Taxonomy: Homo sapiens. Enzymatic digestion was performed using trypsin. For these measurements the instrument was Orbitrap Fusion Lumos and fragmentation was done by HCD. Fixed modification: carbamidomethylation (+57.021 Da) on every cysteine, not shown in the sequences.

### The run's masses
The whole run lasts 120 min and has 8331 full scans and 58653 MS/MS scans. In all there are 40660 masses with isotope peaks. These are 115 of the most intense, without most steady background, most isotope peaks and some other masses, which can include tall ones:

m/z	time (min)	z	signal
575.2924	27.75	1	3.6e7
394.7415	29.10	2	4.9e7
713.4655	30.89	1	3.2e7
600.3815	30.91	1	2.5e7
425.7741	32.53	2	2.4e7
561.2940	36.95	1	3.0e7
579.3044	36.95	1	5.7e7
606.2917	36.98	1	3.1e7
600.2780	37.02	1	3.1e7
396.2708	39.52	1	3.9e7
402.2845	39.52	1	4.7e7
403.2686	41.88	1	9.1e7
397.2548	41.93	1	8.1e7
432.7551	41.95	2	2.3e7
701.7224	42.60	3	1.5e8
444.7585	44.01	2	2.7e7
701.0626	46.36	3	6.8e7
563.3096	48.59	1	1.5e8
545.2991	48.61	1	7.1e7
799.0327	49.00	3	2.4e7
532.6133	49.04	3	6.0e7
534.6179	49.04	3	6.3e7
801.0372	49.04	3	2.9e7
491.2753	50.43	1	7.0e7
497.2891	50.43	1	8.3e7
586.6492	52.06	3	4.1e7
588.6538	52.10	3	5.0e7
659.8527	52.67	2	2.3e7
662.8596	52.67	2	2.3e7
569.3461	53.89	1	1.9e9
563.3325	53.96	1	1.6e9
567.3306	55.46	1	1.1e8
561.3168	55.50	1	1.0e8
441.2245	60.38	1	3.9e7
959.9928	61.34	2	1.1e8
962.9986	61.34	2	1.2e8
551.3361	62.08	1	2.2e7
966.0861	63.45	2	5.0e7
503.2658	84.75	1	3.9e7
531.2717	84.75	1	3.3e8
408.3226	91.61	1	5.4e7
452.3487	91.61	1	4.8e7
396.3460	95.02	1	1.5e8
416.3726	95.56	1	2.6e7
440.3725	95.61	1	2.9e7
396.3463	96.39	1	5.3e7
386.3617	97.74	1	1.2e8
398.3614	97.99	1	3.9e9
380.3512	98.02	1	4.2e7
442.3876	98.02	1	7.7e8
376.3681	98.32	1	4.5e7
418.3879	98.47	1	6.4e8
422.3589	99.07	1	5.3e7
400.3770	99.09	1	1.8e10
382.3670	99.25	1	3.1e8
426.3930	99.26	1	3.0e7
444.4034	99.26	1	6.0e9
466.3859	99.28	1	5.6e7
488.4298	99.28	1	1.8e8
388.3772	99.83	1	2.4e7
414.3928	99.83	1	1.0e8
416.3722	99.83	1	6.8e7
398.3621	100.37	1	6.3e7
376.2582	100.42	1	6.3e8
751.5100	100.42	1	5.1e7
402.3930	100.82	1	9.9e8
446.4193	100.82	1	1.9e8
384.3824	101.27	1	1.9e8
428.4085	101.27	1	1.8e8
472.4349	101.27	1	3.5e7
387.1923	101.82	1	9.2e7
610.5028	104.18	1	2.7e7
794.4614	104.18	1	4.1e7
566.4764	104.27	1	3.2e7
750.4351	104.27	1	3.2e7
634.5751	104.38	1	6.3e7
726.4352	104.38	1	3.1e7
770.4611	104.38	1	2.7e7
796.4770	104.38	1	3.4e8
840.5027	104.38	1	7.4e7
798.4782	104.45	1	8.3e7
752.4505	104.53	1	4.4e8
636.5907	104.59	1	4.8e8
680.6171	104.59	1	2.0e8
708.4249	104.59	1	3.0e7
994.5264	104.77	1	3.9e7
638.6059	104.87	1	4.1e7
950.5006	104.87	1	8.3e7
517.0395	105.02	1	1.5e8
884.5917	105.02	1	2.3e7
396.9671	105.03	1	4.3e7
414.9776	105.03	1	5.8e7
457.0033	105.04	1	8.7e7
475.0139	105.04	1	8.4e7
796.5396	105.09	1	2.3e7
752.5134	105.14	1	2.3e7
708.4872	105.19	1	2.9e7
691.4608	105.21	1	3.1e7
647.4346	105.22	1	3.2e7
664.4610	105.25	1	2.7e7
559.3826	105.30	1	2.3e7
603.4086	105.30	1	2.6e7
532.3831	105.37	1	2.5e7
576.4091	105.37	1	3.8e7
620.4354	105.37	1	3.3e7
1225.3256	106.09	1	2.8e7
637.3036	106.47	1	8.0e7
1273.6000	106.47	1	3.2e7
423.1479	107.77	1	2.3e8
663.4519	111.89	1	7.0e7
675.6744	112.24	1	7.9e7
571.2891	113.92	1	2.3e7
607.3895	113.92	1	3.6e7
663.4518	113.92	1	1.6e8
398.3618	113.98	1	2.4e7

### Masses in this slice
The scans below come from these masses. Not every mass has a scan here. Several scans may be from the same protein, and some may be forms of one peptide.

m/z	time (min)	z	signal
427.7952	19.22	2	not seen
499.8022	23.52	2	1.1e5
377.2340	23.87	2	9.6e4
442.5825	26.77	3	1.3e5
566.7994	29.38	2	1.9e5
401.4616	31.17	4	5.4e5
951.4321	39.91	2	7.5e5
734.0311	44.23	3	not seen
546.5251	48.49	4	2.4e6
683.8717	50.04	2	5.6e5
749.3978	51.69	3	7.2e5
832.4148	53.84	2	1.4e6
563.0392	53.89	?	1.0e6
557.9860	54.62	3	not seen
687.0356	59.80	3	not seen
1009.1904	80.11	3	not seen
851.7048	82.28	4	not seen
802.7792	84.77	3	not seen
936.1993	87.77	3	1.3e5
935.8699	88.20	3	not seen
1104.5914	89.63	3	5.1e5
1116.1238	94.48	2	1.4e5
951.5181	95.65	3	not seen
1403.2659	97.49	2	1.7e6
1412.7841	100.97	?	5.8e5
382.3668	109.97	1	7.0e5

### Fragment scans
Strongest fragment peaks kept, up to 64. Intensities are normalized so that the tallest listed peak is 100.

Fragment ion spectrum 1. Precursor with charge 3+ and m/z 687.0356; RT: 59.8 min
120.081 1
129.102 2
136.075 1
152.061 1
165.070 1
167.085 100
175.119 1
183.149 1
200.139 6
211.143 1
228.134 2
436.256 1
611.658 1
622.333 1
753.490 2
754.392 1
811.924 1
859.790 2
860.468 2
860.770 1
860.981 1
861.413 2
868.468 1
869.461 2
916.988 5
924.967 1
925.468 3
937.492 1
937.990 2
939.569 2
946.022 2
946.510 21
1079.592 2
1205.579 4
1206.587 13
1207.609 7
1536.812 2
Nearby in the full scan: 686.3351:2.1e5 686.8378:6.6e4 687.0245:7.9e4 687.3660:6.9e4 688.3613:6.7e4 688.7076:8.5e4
Top hit: LAGPPAVATSAAAAAAASYSALR at M+1 (uncertain); else GGRALGCSAHRPLHSARVR at M+1 (outside chance)
More than one sequence is compatible with the scan.
Source protein: G-rich sequence factor 1 (GRSF1, Q12849), if the peptide is right
Peaks accounted for, assuming the first: 136.075 [imm. Y], 175.119 [y1], 436.256 [b5], 811.924 [y18++], 860.468 [y19++], 937.492 [y21++], 937.990 [y21++ iso1]

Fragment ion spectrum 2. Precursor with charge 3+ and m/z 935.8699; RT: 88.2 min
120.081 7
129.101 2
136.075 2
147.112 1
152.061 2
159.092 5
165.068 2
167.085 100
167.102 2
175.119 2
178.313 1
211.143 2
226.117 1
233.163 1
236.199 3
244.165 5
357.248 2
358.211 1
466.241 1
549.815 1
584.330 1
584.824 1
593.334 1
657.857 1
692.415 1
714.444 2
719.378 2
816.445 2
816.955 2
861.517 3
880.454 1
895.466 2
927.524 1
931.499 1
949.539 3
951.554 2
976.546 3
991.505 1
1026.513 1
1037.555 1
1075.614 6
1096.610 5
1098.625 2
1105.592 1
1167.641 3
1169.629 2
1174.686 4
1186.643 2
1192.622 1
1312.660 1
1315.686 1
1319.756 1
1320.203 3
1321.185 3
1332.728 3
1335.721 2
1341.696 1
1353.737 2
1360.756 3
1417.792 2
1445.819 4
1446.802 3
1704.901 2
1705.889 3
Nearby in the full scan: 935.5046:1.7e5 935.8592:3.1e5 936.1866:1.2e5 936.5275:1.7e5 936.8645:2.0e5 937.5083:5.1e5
Top hit: GVVLRDPTLFSFLWVVDFPLFLPK (probable)
Source protein: Aspartate--tRNA ligase, mitochondrial (DARS2, Q6PI48)
Peaks accounted for: 120.081 [imm. F], 129.101 [a2], 147.112 [y1], 159.092 [imm. W], 244.165 [y2], 357.248 [y3], 358.211 [FPL internal], 549.815 [b10++], 584.330 [b11-H2O++], 584.824 [b11-NH3++], 593.334 [b11++], 657.857 [b12-H2O++], 714.444 [y6], 816.445 [b14++], 861.517 [y7], 951.554 [b9], 976.546 [y8], 1037.555 [b18-H2O++], 1075.614 [y9], 1098.625 [b10], 1167.641 [b11-H2O], 1174.686 [y10], 1315.686 [b12-NH3], 1332.728 [b12], 1360.756 [y11], 1445.819 [b13]

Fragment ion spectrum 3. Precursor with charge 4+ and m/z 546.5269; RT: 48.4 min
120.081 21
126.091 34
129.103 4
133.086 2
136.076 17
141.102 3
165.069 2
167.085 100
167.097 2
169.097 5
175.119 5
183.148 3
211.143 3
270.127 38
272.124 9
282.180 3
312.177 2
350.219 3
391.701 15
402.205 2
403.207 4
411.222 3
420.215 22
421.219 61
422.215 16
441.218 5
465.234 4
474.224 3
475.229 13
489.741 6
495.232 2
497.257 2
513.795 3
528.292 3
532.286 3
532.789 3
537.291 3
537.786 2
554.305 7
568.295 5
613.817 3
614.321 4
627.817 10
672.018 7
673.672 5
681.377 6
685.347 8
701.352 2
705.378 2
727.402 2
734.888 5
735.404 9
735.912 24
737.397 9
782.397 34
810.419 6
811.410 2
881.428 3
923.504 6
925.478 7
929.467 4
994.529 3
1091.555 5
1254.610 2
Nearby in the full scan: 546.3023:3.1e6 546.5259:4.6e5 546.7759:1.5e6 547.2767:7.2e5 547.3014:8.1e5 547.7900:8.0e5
Top hit: NKDHPAFAPLYFPMELHR (secure)
Source protein: Heme oxygenase 2 (HMOX2, P30519)
Peaks accounted for: 120.081 [imm. F], 136.076 [imm. Y], 175.119 [y1], 282.180 [APL internal], 312.177 [y2], 391.701 [y6++], 441.218 [b8++], 465.234 [y7++], 489.741 [b9++], 495.232 [b4], 554.305 [y4], 627.817 [b11++], 685.347 [y5], 701.352 [b12++], 782.397 [y6], 881.428 [b8], 929.467 [y7], 1091.555 [b10], 1254.610 [b11]

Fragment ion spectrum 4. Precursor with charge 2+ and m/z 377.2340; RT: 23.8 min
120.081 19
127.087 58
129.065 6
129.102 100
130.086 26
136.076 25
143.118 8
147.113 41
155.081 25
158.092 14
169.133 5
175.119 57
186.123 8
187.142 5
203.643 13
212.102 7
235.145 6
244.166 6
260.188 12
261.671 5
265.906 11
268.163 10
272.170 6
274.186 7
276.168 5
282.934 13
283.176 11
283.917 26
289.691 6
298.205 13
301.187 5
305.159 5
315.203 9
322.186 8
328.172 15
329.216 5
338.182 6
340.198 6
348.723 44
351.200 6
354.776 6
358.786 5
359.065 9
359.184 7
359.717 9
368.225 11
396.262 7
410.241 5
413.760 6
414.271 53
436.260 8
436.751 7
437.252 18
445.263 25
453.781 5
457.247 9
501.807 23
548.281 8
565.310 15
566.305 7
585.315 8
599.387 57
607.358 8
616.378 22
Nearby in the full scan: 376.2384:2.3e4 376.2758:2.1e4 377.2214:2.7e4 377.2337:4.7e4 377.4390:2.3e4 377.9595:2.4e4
Top hit: GPPGKIGK (uncertain)
Peaks accounted for: 127.087 [a2], 129.102 [y1-H2O], 130.086 [y1-NH3], 147.113 [y1], 155.081 [b2], 186.123 [y2-H2O], 283.176 [PGK internal], 348.723 [y7++], 368.225 [p-H2O++], 396.262 [PGKI internal], 437.252 [b5], 599.387 [y6], 607.358 [b7]

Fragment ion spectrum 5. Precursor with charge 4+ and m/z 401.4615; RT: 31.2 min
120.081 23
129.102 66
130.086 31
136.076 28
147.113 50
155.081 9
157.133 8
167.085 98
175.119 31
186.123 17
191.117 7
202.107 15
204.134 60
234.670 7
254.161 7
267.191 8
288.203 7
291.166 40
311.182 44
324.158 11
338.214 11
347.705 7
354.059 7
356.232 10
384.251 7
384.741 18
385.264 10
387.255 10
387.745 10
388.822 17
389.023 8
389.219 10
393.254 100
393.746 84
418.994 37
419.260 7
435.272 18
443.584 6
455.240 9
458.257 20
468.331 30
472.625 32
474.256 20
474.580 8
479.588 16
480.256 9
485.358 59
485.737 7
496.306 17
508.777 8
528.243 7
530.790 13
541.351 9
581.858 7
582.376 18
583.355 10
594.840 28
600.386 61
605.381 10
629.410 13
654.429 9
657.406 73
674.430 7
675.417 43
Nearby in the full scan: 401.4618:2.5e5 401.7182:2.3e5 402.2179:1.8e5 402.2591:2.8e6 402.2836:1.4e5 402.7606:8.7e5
Top hit: (-17.03)-QASGRPHGSHGLFLR (probable)
Source protein: GPI-anchor transamidase component GPAA1 (GPAA1, O43292)
Peaks accounted for: 120.081 [imm. F], 155.081 [a2], 175.119 [y1], 288.203 [y2], 435.272 [y3], 474.256 [y13+++], 528.243 [b11++], 605.381 [y5]

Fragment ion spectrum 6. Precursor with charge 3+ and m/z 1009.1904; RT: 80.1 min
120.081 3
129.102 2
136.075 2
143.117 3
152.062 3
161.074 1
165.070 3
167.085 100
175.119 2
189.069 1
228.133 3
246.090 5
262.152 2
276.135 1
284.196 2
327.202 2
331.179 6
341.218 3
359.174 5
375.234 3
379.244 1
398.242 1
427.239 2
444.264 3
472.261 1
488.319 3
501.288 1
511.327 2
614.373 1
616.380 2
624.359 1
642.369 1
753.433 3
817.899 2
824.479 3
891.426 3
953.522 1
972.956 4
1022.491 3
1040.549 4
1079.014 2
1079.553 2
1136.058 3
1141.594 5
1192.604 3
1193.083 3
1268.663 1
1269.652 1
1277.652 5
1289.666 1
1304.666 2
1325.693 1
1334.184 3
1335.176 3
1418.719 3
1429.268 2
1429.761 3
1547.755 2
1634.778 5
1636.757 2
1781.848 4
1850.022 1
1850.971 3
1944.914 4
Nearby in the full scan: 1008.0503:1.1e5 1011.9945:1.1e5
Top hit: GMGILGLINLVYFSENYTSEAHQILSR (secure)
Source protein: ELMO domain-containing protein 2 (ELMOD2, Q8IZ81)
Peaks accounted for: 120.081 [imm. F], 136.075 [imm. Y], 161.074 [a2], 175.119 [y1], 189.069 [b2], 246.090 [b3], 262.152 [y2], 284.196 [GIL internal], 327.202 [NLV internal], 331.179 [a4], 341.218 [LIN internal], 359.174 [b4], 375.234 [y3], 398.242 [GLIN internal], 444.264 [a5], 472.261 [b5], 488.319 [y4], 614.373 [a7], 616.380 [y5], 624.359 [b7-H2O], 642.369 [b7], 753.433 [y6], 817.899 [y14++], 824.479 [y7], 891.426 [y15++], 953.522 [y8], 972.956 [y16++], 1022.491 [y17++], 1040.549 [y9], 1079.014 [y18++], 1136.058 [y19++], 1141.594 [y10], 1192.604 [y20++], 1268.663 [y22-H2O++], 1277.652 [y22++], 1304.666 [y11], 1325.693 [y23-NH3++], 1334.184 [y23++], 1418.719 [y12], 1547.755 [y13], 1634.778 [y14], 1781.848 [y15], 1944.914 [y16]

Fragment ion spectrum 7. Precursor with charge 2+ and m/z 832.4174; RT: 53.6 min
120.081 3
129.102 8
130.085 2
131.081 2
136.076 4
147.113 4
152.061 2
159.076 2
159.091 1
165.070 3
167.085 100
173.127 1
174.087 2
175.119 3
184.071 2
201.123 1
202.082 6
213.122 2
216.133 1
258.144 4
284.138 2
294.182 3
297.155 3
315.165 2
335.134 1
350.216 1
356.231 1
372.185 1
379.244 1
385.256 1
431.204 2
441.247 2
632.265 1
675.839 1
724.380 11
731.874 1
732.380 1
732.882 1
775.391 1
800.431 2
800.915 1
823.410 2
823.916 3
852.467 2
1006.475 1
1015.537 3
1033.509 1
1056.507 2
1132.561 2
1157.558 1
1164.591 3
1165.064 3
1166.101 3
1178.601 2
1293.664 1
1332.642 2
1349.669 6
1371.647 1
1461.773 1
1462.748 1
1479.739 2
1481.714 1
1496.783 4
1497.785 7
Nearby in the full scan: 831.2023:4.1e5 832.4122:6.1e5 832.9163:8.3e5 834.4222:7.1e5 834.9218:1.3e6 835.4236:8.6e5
Top hit: NSIGNYYKPWFFK (secure)
Source protein: Delta(24)-sterol reductase (DHCR24, Q15392)
Peaks accounted for: 120.081 [imm. F], 129.102 [y1-H2O], 130.085 [y1-NH3], 136.076 [imm. Y], 147.113 [y1], 159.091 [imm. W], 174.087 [a2], 184.071 [b2-H2O], 202.082 [b2], 258.144 [SIG internal], 294.182 [y2], 297.155 [b3-H2O], 315.165 [b3], 335.134 [GNY internal], 372.185 [b4], 431.204 [PWF internal], 441.247 [y3], 632.265 [b6-NH3], 724.380 [y5], 731.874 [y11++], 732.380 [y11++ iso1], 732.882 [y11++ iso2], 775.391 [y12++], 823.410 [p-H2O++], 823.916 [p-NH3++], 852.467 [y6], 1015.537 [y7], 1178.601 [y8], 1332.642 [y10-NH3], 1349.669 [y10], 1462.748 [y11]

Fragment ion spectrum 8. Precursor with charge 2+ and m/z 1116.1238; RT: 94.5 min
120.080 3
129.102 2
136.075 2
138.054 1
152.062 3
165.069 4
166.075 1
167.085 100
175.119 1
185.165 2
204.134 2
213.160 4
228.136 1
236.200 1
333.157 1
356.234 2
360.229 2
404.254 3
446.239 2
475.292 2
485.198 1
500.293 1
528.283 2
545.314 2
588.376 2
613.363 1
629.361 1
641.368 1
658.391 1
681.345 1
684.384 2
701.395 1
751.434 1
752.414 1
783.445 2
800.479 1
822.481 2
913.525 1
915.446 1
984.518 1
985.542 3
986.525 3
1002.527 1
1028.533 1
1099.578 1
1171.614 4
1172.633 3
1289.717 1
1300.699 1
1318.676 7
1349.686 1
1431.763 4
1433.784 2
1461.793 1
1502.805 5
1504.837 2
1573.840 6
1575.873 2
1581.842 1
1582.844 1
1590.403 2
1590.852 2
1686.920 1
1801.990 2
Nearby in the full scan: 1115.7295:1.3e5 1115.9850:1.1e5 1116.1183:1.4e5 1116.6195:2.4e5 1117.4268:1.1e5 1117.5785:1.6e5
Top hit: VLFANLAALFWYAYLASLGK (probable)
Source protein: Peroxisomal membrane protein 2 (PXMP2, Q9NR77)
Peaks accounted for: 120.080 [imm. F], 129.102 [y1-H2O], 136.075 [imm. Y], 185.165 [a2], 204.134 [y2], 213.160 [b2], 333.157 [FAN internal], 360.229 [b3], 404.254 [y4], 446.239 [LFAN internal], 475.292 [y5], 528.283 [b5-NH3], 545.314 [b5], 588.376 [y6], 641.368 [b6-NH3], 658.391 [b6], 751.434 [y7], 783.445 [b8-NH3], 800.479 [b8], 822.481 [y8], 985.542 [y9], 1171.614 [y10], 1318.676 [y11], 1431.763 [y12], 1502.805 [y13], 1573.840 [y14], 1686.920 [y15]

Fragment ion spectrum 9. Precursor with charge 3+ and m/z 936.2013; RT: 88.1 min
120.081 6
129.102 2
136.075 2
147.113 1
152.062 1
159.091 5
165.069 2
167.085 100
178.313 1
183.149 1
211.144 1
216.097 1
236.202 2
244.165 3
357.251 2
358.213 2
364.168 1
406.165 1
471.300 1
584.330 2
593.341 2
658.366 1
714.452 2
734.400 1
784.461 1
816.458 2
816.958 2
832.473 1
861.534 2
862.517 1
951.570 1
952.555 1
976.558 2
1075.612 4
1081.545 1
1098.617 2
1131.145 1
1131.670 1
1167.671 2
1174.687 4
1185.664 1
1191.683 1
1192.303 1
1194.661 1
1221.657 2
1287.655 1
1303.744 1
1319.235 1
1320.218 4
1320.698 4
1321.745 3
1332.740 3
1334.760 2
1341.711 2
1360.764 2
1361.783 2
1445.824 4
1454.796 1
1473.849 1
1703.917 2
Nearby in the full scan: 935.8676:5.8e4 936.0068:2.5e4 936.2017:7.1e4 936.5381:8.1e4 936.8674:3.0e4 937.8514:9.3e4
Top hit: GVVLRDPTLFSFLWVVDFPLFLPK at M+1 (secure)
Source protein: Aspartate--tRNA ligase, mitochondrial (DARS2, Q6PI48)
Peaks accounted for: 120.081 [imm. F], 129.102 [a2], 147.113 [y1], 159.091 [imm. W], 244.165 [y2], 357.251 [y3], 358.213 [FPL internal], 471.300 [PLFL internal], 584.330 [b11-H2O++], 593.341 [b11++], 658.366 [b12-NH3++], 714.452 [y6], 816.458 [b14++], 816.958 [b14++ iso1], 861.534 [y7], 951.570 [b9], 976.558 [y8], 1075.612 [y9], 1098.617 [b10], 1167.671 [b11-H2O], 1174.687 [y10], 1185.664 [b11], 1321.745 [b23-NH3++], 1332.740 [b12], 1360.764 [y11], 1445.824 [b13], 1473.849 [y12]

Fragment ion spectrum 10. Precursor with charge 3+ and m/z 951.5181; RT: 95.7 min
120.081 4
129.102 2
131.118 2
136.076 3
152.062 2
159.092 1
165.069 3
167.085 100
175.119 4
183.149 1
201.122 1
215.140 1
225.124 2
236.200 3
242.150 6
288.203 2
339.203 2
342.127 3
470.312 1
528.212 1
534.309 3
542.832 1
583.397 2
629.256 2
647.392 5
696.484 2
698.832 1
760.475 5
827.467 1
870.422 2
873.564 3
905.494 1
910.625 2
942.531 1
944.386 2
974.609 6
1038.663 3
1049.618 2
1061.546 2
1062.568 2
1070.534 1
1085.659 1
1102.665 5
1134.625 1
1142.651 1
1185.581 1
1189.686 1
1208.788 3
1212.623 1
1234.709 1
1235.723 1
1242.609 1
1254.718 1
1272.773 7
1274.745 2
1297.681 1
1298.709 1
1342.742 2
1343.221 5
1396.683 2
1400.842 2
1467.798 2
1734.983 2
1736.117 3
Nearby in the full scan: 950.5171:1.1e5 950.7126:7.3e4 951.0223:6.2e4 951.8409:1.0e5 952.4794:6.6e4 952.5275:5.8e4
Top hit: LQPEDWTSLDGPLQGLQTLLLM(+15.99)VLR (probable)
Source protein: GPI-anchor transamidase component GPAA1 (GPAA1, O43292)
Peaks accounted for: 159.092 [imm. W], 175.119 [y1], 225.124 [b2-NH3], 242.150 [b2], 288.203 [y2], 339.203 [b3], 342.127 [PED internal], 470.312 [y4-CH4SO], 528.212 [PEDW internal], 534.309 [y4], 542.832 [y9-H2O++], 583.397 [y5-CH4SO], 629.256 [PEDWT internal], 647.392 [y5], 760.475 [y6], 873.564 [y7], 974.609 [y8], 1038.663 [y9-CH4SO], 1102.665 [y9], 1272.773 [y11], 1297.681 [y23-NH3++], 1400.842 [y12]

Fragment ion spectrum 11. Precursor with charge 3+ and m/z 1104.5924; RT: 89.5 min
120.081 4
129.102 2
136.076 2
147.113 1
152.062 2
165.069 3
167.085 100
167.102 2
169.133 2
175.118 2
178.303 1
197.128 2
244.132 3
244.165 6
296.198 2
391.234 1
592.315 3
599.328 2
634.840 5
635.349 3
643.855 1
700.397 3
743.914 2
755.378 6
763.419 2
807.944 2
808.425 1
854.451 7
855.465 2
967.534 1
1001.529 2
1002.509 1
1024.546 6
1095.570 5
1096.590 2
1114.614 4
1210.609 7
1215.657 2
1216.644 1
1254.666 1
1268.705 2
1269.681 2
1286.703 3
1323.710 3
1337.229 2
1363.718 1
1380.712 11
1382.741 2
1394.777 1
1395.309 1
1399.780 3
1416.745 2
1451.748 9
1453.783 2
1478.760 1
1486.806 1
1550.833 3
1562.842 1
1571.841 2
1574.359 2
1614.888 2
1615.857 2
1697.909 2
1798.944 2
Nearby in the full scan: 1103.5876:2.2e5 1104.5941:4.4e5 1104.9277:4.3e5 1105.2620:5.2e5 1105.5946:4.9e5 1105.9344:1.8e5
Top hit: FAHGTAGLVFLTALSGAFVAGLDAGLVYNSFPK (probable)
Source protein: Heme A synthase COX15 (COX15, Q7KZN9)
Peaks accounted for: 120.081 [imm. F], 129.102 [y1-H2O], 136.076 [imm. Y], 147.113 [y1], 244.165 [y2], 391.234 [y3], 592.315 [y5], 599.328 [b12-H2O++], 634.840 [b13-H2O++], 643.855 [b13++], 700.397 [b14++], 743.914 [b15++], 755.378 [b8], 763.419 [b16-H2O++], 807.944 [b17++], 854.451 [b9], 967.534 [y8], 1001.529 [b10], 1024.546 [y9], 1095.570 [y10], 1096.590 [b11-H2O], 1114.614 [b11], 1210.609 [y11], 1215.657 [b12], 1268.705 [b13-H2O], 1286.703 [b13], 1323.710 [y12], 1363.718 [y13-NH3], 1380.712 [y13], 1399.780 [b14], 1451.748 [y14], 1486.806 [b15], 1550.833 [y15], 1574.359 [y32-NH3++], 1614.888 [b17], 1697.909 [y16]

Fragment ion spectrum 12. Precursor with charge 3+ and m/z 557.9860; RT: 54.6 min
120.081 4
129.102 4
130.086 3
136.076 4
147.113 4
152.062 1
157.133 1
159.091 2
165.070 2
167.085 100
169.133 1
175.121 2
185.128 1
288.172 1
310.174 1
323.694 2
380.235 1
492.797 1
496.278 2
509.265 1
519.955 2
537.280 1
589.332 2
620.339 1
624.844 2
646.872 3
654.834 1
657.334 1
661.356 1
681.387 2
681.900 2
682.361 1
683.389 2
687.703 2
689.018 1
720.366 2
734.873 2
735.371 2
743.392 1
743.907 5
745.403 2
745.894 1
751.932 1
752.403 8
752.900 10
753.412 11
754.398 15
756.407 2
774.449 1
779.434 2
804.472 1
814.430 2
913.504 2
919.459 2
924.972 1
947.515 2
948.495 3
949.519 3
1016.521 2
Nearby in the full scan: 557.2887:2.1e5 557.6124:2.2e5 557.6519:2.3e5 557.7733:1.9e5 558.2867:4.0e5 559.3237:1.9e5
Top hit: IRAPHALVMTFLFR (probable)
Source protein: Peroxisomal membrane protein 4 (PXMP4, Q9Y6I8)
Peaks accounted for: 120.081 [imm. F], 175.121 [y1], 288.172 [b5++], 323.694 [b6++], 380.235 [b7++], 683.389 [y5], 814.430 [y6], 913.504 [y7]

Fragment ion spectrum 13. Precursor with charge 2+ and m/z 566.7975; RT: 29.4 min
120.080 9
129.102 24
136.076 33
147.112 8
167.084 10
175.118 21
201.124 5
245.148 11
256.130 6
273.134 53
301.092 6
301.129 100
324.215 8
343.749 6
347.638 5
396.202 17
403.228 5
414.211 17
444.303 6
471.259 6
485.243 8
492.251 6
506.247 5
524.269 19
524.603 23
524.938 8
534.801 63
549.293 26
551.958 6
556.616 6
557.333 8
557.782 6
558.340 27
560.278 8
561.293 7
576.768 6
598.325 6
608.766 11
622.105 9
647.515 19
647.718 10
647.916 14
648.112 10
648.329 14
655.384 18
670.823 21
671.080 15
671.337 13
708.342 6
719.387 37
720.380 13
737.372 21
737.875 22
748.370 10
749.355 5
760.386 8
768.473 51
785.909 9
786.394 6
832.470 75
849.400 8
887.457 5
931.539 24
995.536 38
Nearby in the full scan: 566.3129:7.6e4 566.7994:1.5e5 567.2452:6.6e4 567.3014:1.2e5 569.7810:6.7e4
Top hit: HYIAIM(+15.99)AAAR (secure)
Source protein: Sestrin-2 (SESN2, P58004) (or a close relative)
Peaks accounted for: 136.076 [imm. Y], 175.118 [y1], 273.134 [a2], 301.129 [b2], 396.202 [b3-H2O], 414.211 [b3], 485.243 [b4], 534.801 [p-CH4SO++], 598.325 [b5], 655.384 [y7-CH4SO], 719.387 [y7], 768.473 [y8-CH4SO], 832.470 [y8], 887.457 [b8], 931.539 [y9-CH4SO], 995.536 [y9]

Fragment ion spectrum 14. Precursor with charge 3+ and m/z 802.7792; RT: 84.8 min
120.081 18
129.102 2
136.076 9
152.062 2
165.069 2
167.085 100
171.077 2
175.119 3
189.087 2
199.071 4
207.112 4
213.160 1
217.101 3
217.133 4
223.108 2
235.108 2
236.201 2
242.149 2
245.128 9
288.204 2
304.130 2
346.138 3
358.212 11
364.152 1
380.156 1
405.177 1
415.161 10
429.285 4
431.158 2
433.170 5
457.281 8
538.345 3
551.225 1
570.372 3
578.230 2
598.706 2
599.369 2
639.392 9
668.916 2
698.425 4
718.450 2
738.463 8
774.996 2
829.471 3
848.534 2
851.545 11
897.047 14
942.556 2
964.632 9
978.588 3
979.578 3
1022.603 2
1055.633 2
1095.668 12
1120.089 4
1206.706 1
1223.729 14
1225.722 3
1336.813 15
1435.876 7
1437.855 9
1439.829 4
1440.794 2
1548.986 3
Top hit: ESFSYPFLVLQMLLVTHILR (secure)
Source protein: Protein C-mannosyl-transferase DPY19L1 (DPY19L1, Q2PZI1)
Peaks accounted for: 120.081 [imm. F], 136.076 [imm. Y], 175.119 [y1], 189.087 [a2], 199.071 [b2-H2O], 207.112 [SF-CO internal], 213.160 [LV internal], 217.133 [PF-CO internal], 235.108 [SF internal], 242.149 [LQ internal], 245.128 [PF internal], 288.204 [y2], 346.138 [b3-H2O], 358.212 [PFL internal], 364.152 [b3], 433.170 [b4-H2O], 457.281 [PFLV internal], 538.345 [y4], 639.392 [y5], 668.916 [y11++], 698.425 [PFLVLQ internal], 718.450 [y12++], 738.463 [y6], 774.996 [y13++], 848.534 [y14++], 851.545 [y7], 897.047 [y15++], 964.632 [y8], 978.588 [y16++], 1095.668 [y9], 1206.706 [y10-NH3], 1223.729 [y10], 1336.813 [y11], 1435.876 [y12], 1548.986 [y13]

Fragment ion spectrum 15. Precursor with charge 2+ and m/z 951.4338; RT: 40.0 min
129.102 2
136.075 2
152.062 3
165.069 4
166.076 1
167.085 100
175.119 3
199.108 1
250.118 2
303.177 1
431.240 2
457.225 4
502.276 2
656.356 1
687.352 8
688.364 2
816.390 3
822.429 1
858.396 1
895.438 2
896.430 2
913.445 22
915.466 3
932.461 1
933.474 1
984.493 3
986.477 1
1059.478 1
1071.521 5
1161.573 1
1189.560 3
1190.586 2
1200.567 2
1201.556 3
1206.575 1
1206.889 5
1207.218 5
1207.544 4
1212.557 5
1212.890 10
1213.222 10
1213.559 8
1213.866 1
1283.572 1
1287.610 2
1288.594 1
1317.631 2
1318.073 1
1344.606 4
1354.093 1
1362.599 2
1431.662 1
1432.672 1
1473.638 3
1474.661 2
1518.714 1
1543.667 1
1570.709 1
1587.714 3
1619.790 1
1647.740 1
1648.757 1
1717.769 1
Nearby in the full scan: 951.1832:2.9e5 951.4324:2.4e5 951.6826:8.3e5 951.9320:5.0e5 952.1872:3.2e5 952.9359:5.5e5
Top hit: GEKNEGSESAPEGQAQQR (secure)
Source protein: Y-box-binding protein 1 (YBX1, P67809)
Peaks accounted for: 175.119 [y1], 303.177 [y2], 431.240 [y3], 502.276 [y4], 687.352 [y6], 816.390 [y7], 858.396 [y16++], 895.438 [y8-H2O], 896.430 [y8-NH3], 913.445 [y8], 984.493 [y9], 1071.521 [y10], 1200.567 [y11], 1287.610 [y12], 1344.606 [y13], 1473.638 [y14], 1587.714 [y15]

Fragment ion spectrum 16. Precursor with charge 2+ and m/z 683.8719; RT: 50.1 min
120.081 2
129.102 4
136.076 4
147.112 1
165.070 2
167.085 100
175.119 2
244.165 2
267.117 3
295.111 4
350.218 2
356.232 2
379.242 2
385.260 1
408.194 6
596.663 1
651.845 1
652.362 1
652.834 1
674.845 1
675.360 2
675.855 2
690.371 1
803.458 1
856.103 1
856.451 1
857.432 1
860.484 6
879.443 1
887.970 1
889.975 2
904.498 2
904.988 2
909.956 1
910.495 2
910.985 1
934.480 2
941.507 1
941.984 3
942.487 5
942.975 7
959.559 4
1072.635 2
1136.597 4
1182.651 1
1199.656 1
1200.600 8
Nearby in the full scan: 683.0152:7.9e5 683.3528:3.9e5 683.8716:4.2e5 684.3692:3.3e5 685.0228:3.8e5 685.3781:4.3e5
Top hit: M(+15.99)FLVGLTGGIASGK (probable)
Source protein: Dephospho-CoA kinase domain-containing protein (DCAKD, Q8WVC6)
Peaks accounted for: 120.081 [imm. F], 129.102 [y1-H2O], 147.112 [y1], 267.117 [a2], 295.111 [b2], 408.194 [b3], 675.360 [p-NH3++], 690.371 [y8], 803.458 [y9], 860.484 [y10], 959.559 [y11], 1072.635 [y12]

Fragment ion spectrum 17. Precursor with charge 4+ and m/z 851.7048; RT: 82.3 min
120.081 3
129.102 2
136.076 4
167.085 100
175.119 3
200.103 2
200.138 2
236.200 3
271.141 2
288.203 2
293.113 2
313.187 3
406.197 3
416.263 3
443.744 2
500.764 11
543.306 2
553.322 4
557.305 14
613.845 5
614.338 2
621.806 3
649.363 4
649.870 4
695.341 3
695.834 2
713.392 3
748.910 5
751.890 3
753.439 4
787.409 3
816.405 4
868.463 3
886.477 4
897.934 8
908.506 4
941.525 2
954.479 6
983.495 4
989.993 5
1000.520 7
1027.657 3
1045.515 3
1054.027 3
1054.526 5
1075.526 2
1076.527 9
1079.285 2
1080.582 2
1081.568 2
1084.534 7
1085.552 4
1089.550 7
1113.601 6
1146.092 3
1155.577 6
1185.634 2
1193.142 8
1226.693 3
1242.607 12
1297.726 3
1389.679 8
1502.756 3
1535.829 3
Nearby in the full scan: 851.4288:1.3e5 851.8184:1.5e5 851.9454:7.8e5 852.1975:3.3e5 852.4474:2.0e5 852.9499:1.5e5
Top hit: KTSHSFVVNILAQALYELFSATDDSLHQLR (probable)
Source protein: Squalene monooxygenase (SQLE, Q14534)
Peaks accounted for: 120.081 [imm. F], 136.076 [imm. Y], 175.119 [y1], 200.103 [AQ internal], 271.141 [b5++], 288.203 [y2], 293.113 [YE internal], 313.187 [VVN internal], 406.197 [LYE internal], 416.263 [y3], 443.744 [b8++], 500.764 [b9++], 553.322 [y4], 557.305 [b10++], 613.845 [b11++], 621.806 [y11++], 649.363 [b12++], 649.870 [b12++ iso1], 695.341 [y12++], 713.392 [b13++], 748.910 [b14++], 751.890 [y13++], 753.439 [y6], 787.409 [b7], 816.405 [y14++], 868.463 [y7], 886.477 [b8], 897.934 [y15++], 954.479 [y16++], 983.495 [y8], 989.993 [y17++], 1000.520 [b9], 1045.515 [y18-NH3++], 1054.027 [y18++], 1054.526 [y18++ iso1], 1081.568 [b19++], 1084.534 [y9], 1089.550 [y19++], 1113.601 [b10], 1146.092 [y20++], 1155.577 [y10], 1226.693 [b11], 1242.607 [y11], 1297.726 [b12], 1389.679 [y12], 1502.756 [y13]

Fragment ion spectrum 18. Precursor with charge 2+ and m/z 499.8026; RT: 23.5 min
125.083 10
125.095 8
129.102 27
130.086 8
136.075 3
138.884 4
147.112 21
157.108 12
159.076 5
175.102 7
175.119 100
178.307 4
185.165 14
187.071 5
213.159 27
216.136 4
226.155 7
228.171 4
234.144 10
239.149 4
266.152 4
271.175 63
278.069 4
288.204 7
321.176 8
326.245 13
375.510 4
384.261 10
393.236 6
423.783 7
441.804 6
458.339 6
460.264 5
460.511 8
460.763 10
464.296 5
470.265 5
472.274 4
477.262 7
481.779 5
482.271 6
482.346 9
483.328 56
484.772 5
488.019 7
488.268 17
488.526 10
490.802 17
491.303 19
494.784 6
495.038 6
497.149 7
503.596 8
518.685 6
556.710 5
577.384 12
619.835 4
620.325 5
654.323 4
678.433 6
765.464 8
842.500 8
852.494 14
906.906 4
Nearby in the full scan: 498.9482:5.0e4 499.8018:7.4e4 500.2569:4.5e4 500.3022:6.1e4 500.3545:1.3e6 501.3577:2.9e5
Top hit: RPPILTSSK (secure)
Source protein: Mitochondrial nicotinamide adenine dinucleotide transporter SLC25A51 (SLC25A51, Q9H1U9) (or a close relative)
Peaks accounted for: 129.102 [y1-H2O], 130.086 [y1-NH3], 147.112 [y1], 216.136 [y2-H2O], 234.144 [y2], 321.176 [y3], 464.296 [b4], 490.802 [p-H2O++], 491.303 [p-H2O++ iso1], 577.384 [b5], 678.433 [b6], 765.464 [b7], 842.500 [y8], 852.494 [b8]

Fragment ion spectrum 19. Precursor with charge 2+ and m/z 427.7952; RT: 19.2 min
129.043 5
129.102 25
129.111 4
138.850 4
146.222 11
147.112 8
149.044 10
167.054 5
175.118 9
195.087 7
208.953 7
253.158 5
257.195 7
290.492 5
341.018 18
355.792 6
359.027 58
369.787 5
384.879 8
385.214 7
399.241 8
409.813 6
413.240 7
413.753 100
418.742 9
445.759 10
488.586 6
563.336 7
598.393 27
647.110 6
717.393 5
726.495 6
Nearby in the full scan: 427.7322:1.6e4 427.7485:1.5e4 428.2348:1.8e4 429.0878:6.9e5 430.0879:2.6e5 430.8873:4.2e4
Top hit: KKPALVAK (uncertain)
Source protein: Elongation factor 1-delta (EEF1D, P29692) (or a close relative), if the peptide is right
Peaks accounted for: 129.102 [y1-H2O], 147.112 [y1], 257.195 [b2], 598.393 [y6], 726.495 [y7]

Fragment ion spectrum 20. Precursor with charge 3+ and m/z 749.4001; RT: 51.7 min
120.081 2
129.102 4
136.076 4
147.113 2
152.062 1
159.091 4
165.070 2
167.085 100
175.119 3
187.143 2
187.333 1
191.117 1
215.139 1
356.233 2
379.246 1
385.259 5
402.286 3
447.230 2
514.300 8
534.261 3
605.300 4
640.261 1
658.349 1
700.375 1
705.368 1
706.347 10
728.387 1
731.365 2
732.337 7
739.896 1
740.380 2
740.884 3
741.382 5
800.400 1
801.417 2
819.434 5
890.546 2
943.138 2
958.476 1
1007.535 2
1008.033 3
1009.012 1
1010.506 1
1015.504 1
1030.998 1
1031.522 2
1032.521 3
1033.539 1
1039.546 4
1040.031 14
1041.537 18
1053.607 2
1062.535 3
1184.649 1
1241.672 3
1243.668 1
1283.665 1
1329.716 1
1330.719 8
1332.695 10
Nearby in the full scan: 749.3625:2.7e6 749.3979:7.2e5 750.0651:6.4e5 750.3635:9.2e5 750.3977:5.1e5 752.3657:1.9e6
Top hit: ILGPKPQGVYMGWLTASGSGAR (probable)
Source protein: Major facilitator superfamily domain-containing protein 8 (MFSD8, Q8NHS3)
Peaks accounted for: 136.076 [imm. Y], 159.091 [imm. W], 175.119 [y1], 447.230 [y5], 534.261 [y6], 605.300 [y7], 705.368 [b13-H2O++], 706.347 [y8], 801.417 [y9-H2O], 819.434 [y9], 890.546 [b9], 1010.506 [y20++], 1053.607 [b10], 1062.535 [y11], 1184.649 [b11], 1241.672 [b12]

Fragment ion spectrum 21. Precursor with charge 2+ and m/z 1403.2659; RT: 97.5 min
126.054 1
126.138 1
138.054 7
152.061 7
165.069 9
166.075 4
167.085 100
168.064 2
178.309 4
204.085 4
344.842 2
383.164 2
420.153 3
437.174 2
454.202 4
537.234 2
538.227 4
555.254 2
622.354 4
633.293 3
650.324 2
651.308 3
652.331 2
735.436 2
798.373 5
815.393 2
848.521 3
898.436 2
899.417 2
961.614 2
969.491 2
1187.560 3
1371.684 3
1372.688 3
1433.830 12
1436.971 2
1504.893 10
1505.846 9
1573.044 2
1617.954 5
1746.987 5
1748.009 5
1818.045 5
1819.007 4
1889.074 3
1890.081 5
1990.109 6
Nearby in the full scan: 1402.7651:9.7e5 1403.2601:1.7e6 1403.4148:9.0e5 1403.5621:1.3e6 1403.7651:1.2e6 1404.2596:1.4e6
Top hit: GPNNATLFTAAEIAPFVEILLTNLFK at M+1 (secure)
Source protein: Exportin-2 (CSE1L, P55060)
Peaks accounted for: 383.164 [b4], 437.174 [b5-NH3], 454.202 [b5], 537.234 [b6-H2O], 538.227 [b6-NH3], 555.254 [b6], 622.354 [y5], 650.324 [b7-H2O], 651.308 [b7-NH3], 735.436 [y6], 798.373 [b8-NH3], 815.393 [b8], 848.521 [y7], 898.436 [b9-H2O], 899.417 [b9-NH3], 961.614 [y8], 969.491 [b10-H2O], 1187.560 [b12], 1371.684 [b14], 1372.688 [b14 iso1], 1433.830 [y12], 1504.893 [y13], 1617.954 [y14], 1746.987 [y15], 1818.045 [y16], 1889.074 [y17], 1890.081 [y17 iso1], 1990.109 [y18]

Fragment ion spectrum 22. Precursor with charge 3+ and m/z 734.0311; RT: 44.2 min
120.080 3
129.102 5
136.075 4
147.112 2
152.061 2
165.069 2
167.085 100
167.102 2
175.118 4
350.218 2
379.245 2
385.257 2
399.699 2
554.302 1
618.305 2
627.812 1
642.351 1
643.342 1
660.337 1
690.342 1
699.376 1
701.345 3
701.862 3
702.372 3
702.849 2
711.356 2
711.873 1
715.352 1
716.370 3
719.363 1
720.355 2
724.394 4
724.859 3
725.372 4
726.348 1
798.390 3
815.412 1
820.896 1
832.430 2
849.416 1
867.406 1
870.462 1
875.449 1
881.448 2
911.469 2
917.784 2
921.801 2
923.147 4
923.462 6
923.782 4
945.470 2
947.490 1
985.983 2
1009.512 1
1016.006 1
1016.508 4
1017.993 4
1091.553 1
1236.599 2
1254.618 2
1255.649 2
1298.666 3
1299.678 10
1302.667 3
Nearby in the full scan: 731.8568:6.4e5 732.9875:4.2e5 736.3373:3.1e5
Top hit: NKDHPAFAPLYFPM(+15.99)ELHR at M+1 (favoured)
Source protein: Heme oxygenase 2 (HMOX2, P30519), if the peptide is right
Peaks accounted for: 120.080 [imm. F], 136.075 [imm. Y], 175.118 [y1], 399.699 [y6++], 554.302 [y4], 627.812 [b11++], 701.345 [y5], 798.390 [y6], 945.470 [y7], 1091.553 [b10], 1236.599 [b11-H2O], 1254.618 [b11]

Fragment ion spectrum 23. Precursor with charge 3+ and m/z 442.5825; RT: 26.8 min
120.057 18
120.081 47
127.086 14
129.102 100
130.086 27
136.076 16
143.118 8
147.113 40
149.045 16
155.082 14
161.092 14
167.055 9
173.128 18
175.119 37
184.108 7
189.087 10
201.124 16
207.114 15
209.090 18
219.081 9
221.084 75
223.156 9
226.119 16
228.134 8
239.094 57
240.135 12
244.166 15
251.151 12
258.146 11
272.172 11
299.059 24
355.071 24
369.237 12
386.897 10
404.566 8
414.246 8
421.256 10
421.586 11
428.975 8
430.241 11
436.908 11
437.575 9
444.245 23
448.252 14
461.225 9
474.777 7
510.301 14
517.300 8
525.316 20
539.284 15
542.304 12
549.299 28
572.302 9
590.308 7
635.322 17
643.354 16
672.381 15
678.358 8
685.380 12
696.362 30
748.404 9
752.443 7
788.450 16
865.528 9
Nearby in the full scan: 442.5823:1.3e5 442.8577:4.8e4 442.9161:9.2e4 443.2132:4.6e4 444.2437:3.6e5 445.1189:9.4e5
Top hit: NKAM(+15.99)INLHIQK (probable)
Source protein: CDGSH iron-sulfur domain-containing protein 1 (CISD1, Q9NZ45)
Peaks accounted for: 129.102 [y1-H2O], 130.086 [y1-NH3], 147.113 [y1], 226.119 [b2-NH3], 258.146 [y2-NH3], 436.908 [p-NH3+++], 525.316 [y4], 542.304 [y9++], 752.443 [y6], 865.528 [y7]

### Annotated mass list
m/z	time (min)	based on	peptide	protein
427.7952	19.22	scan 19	KKPALVAK (uncertain)	EEF1D (or a close relative), if the peptide is right
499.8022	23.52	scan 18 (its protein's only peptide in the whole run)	RPPILTSSK	SLC25A51 (or a close relative) (rests on one peptide)
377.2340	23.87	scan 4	GPPGKIGK (uncertain)	-
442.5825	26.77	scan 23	NKAM(+15.99)INLHIQK	CISD1
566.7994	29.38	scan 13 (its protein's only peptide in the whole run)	HYIAIM(+15.99)AAAR	SESN2 (or a close relative) (rests on one peptide)
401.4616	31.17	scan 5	(-17.03)-QASGRPHGSHGLFLR	GPAA1
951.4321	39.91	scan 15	GEKNEGSESAPEGQAQQR	YBX1
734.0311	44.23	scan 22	NKDHPAFAPLYFPM(+15.99)ELHR at M+1 (uncertain)	HMOX2, if the peptide is right
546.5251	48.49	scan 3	NKDHPAFAPLYFPMELHR	HMOX2
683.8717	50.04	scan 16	M(+15.99)FLVGLTGGIASGK	DCAKD
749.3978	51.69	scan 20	ILGPKPQGVYMGWLTASGSGAR	MFSD8
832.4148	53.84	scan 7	NSIGNYYKPWFFK	DHCR24
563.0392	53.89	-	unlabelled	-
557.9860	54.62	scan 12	IRAPHALVMTFLFR	PXMP4
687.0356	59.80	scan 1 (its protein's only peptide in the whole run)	LAGPPAVATSAAAAAAASYSALR at M+1 (uncertain)	GRSF1, if the peptide is right (rests on one peptide)
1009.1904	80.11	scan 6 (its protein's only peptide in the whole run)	GMGILGLINLVYFSENYTSEAHQILSR	ELMOD2 (rests on one peptide)
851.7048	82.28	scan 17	KTSHSFVVNILAQALYELFSATDDSLHQLR	SQLE
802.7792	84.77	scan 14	ESFSYPFLVLQMLLVTHILR	DPY19L1
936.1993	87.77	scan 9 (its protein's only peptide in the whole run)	GVVLRDPTLFSFLWVVDFPLFLPK at M+1	DARS2 (rests on one peptide)
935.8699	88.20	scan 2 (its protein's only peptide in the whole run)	GVVLRDPTLFSFLWVVDFPLFLPK	DARS2 (rests on one peptide)
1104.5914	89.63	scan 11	FAHGTAGLVFLTALSGAFVAGLDAGLVYNSFPK	COX15
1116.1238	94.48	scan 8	VLFANLAALFWYAYLASLGK	PXMP2
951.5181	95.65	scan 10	LQPEDWTSLDGPLQGLQTLLLM(+15.99)VLR	GPAA1
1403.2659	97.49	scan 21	GPNNATLFTAAEIAPFVEILLTNLFK at M+1	CSE1L
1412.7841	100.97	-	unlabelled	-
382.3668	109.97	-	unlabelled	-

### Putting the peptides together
- Scans 5 and 10: 2 peptides of GPI-anchor transamidase component GPAA1 (GPAA1, O43292). These scans cover residues 272-311 of its 621 residues.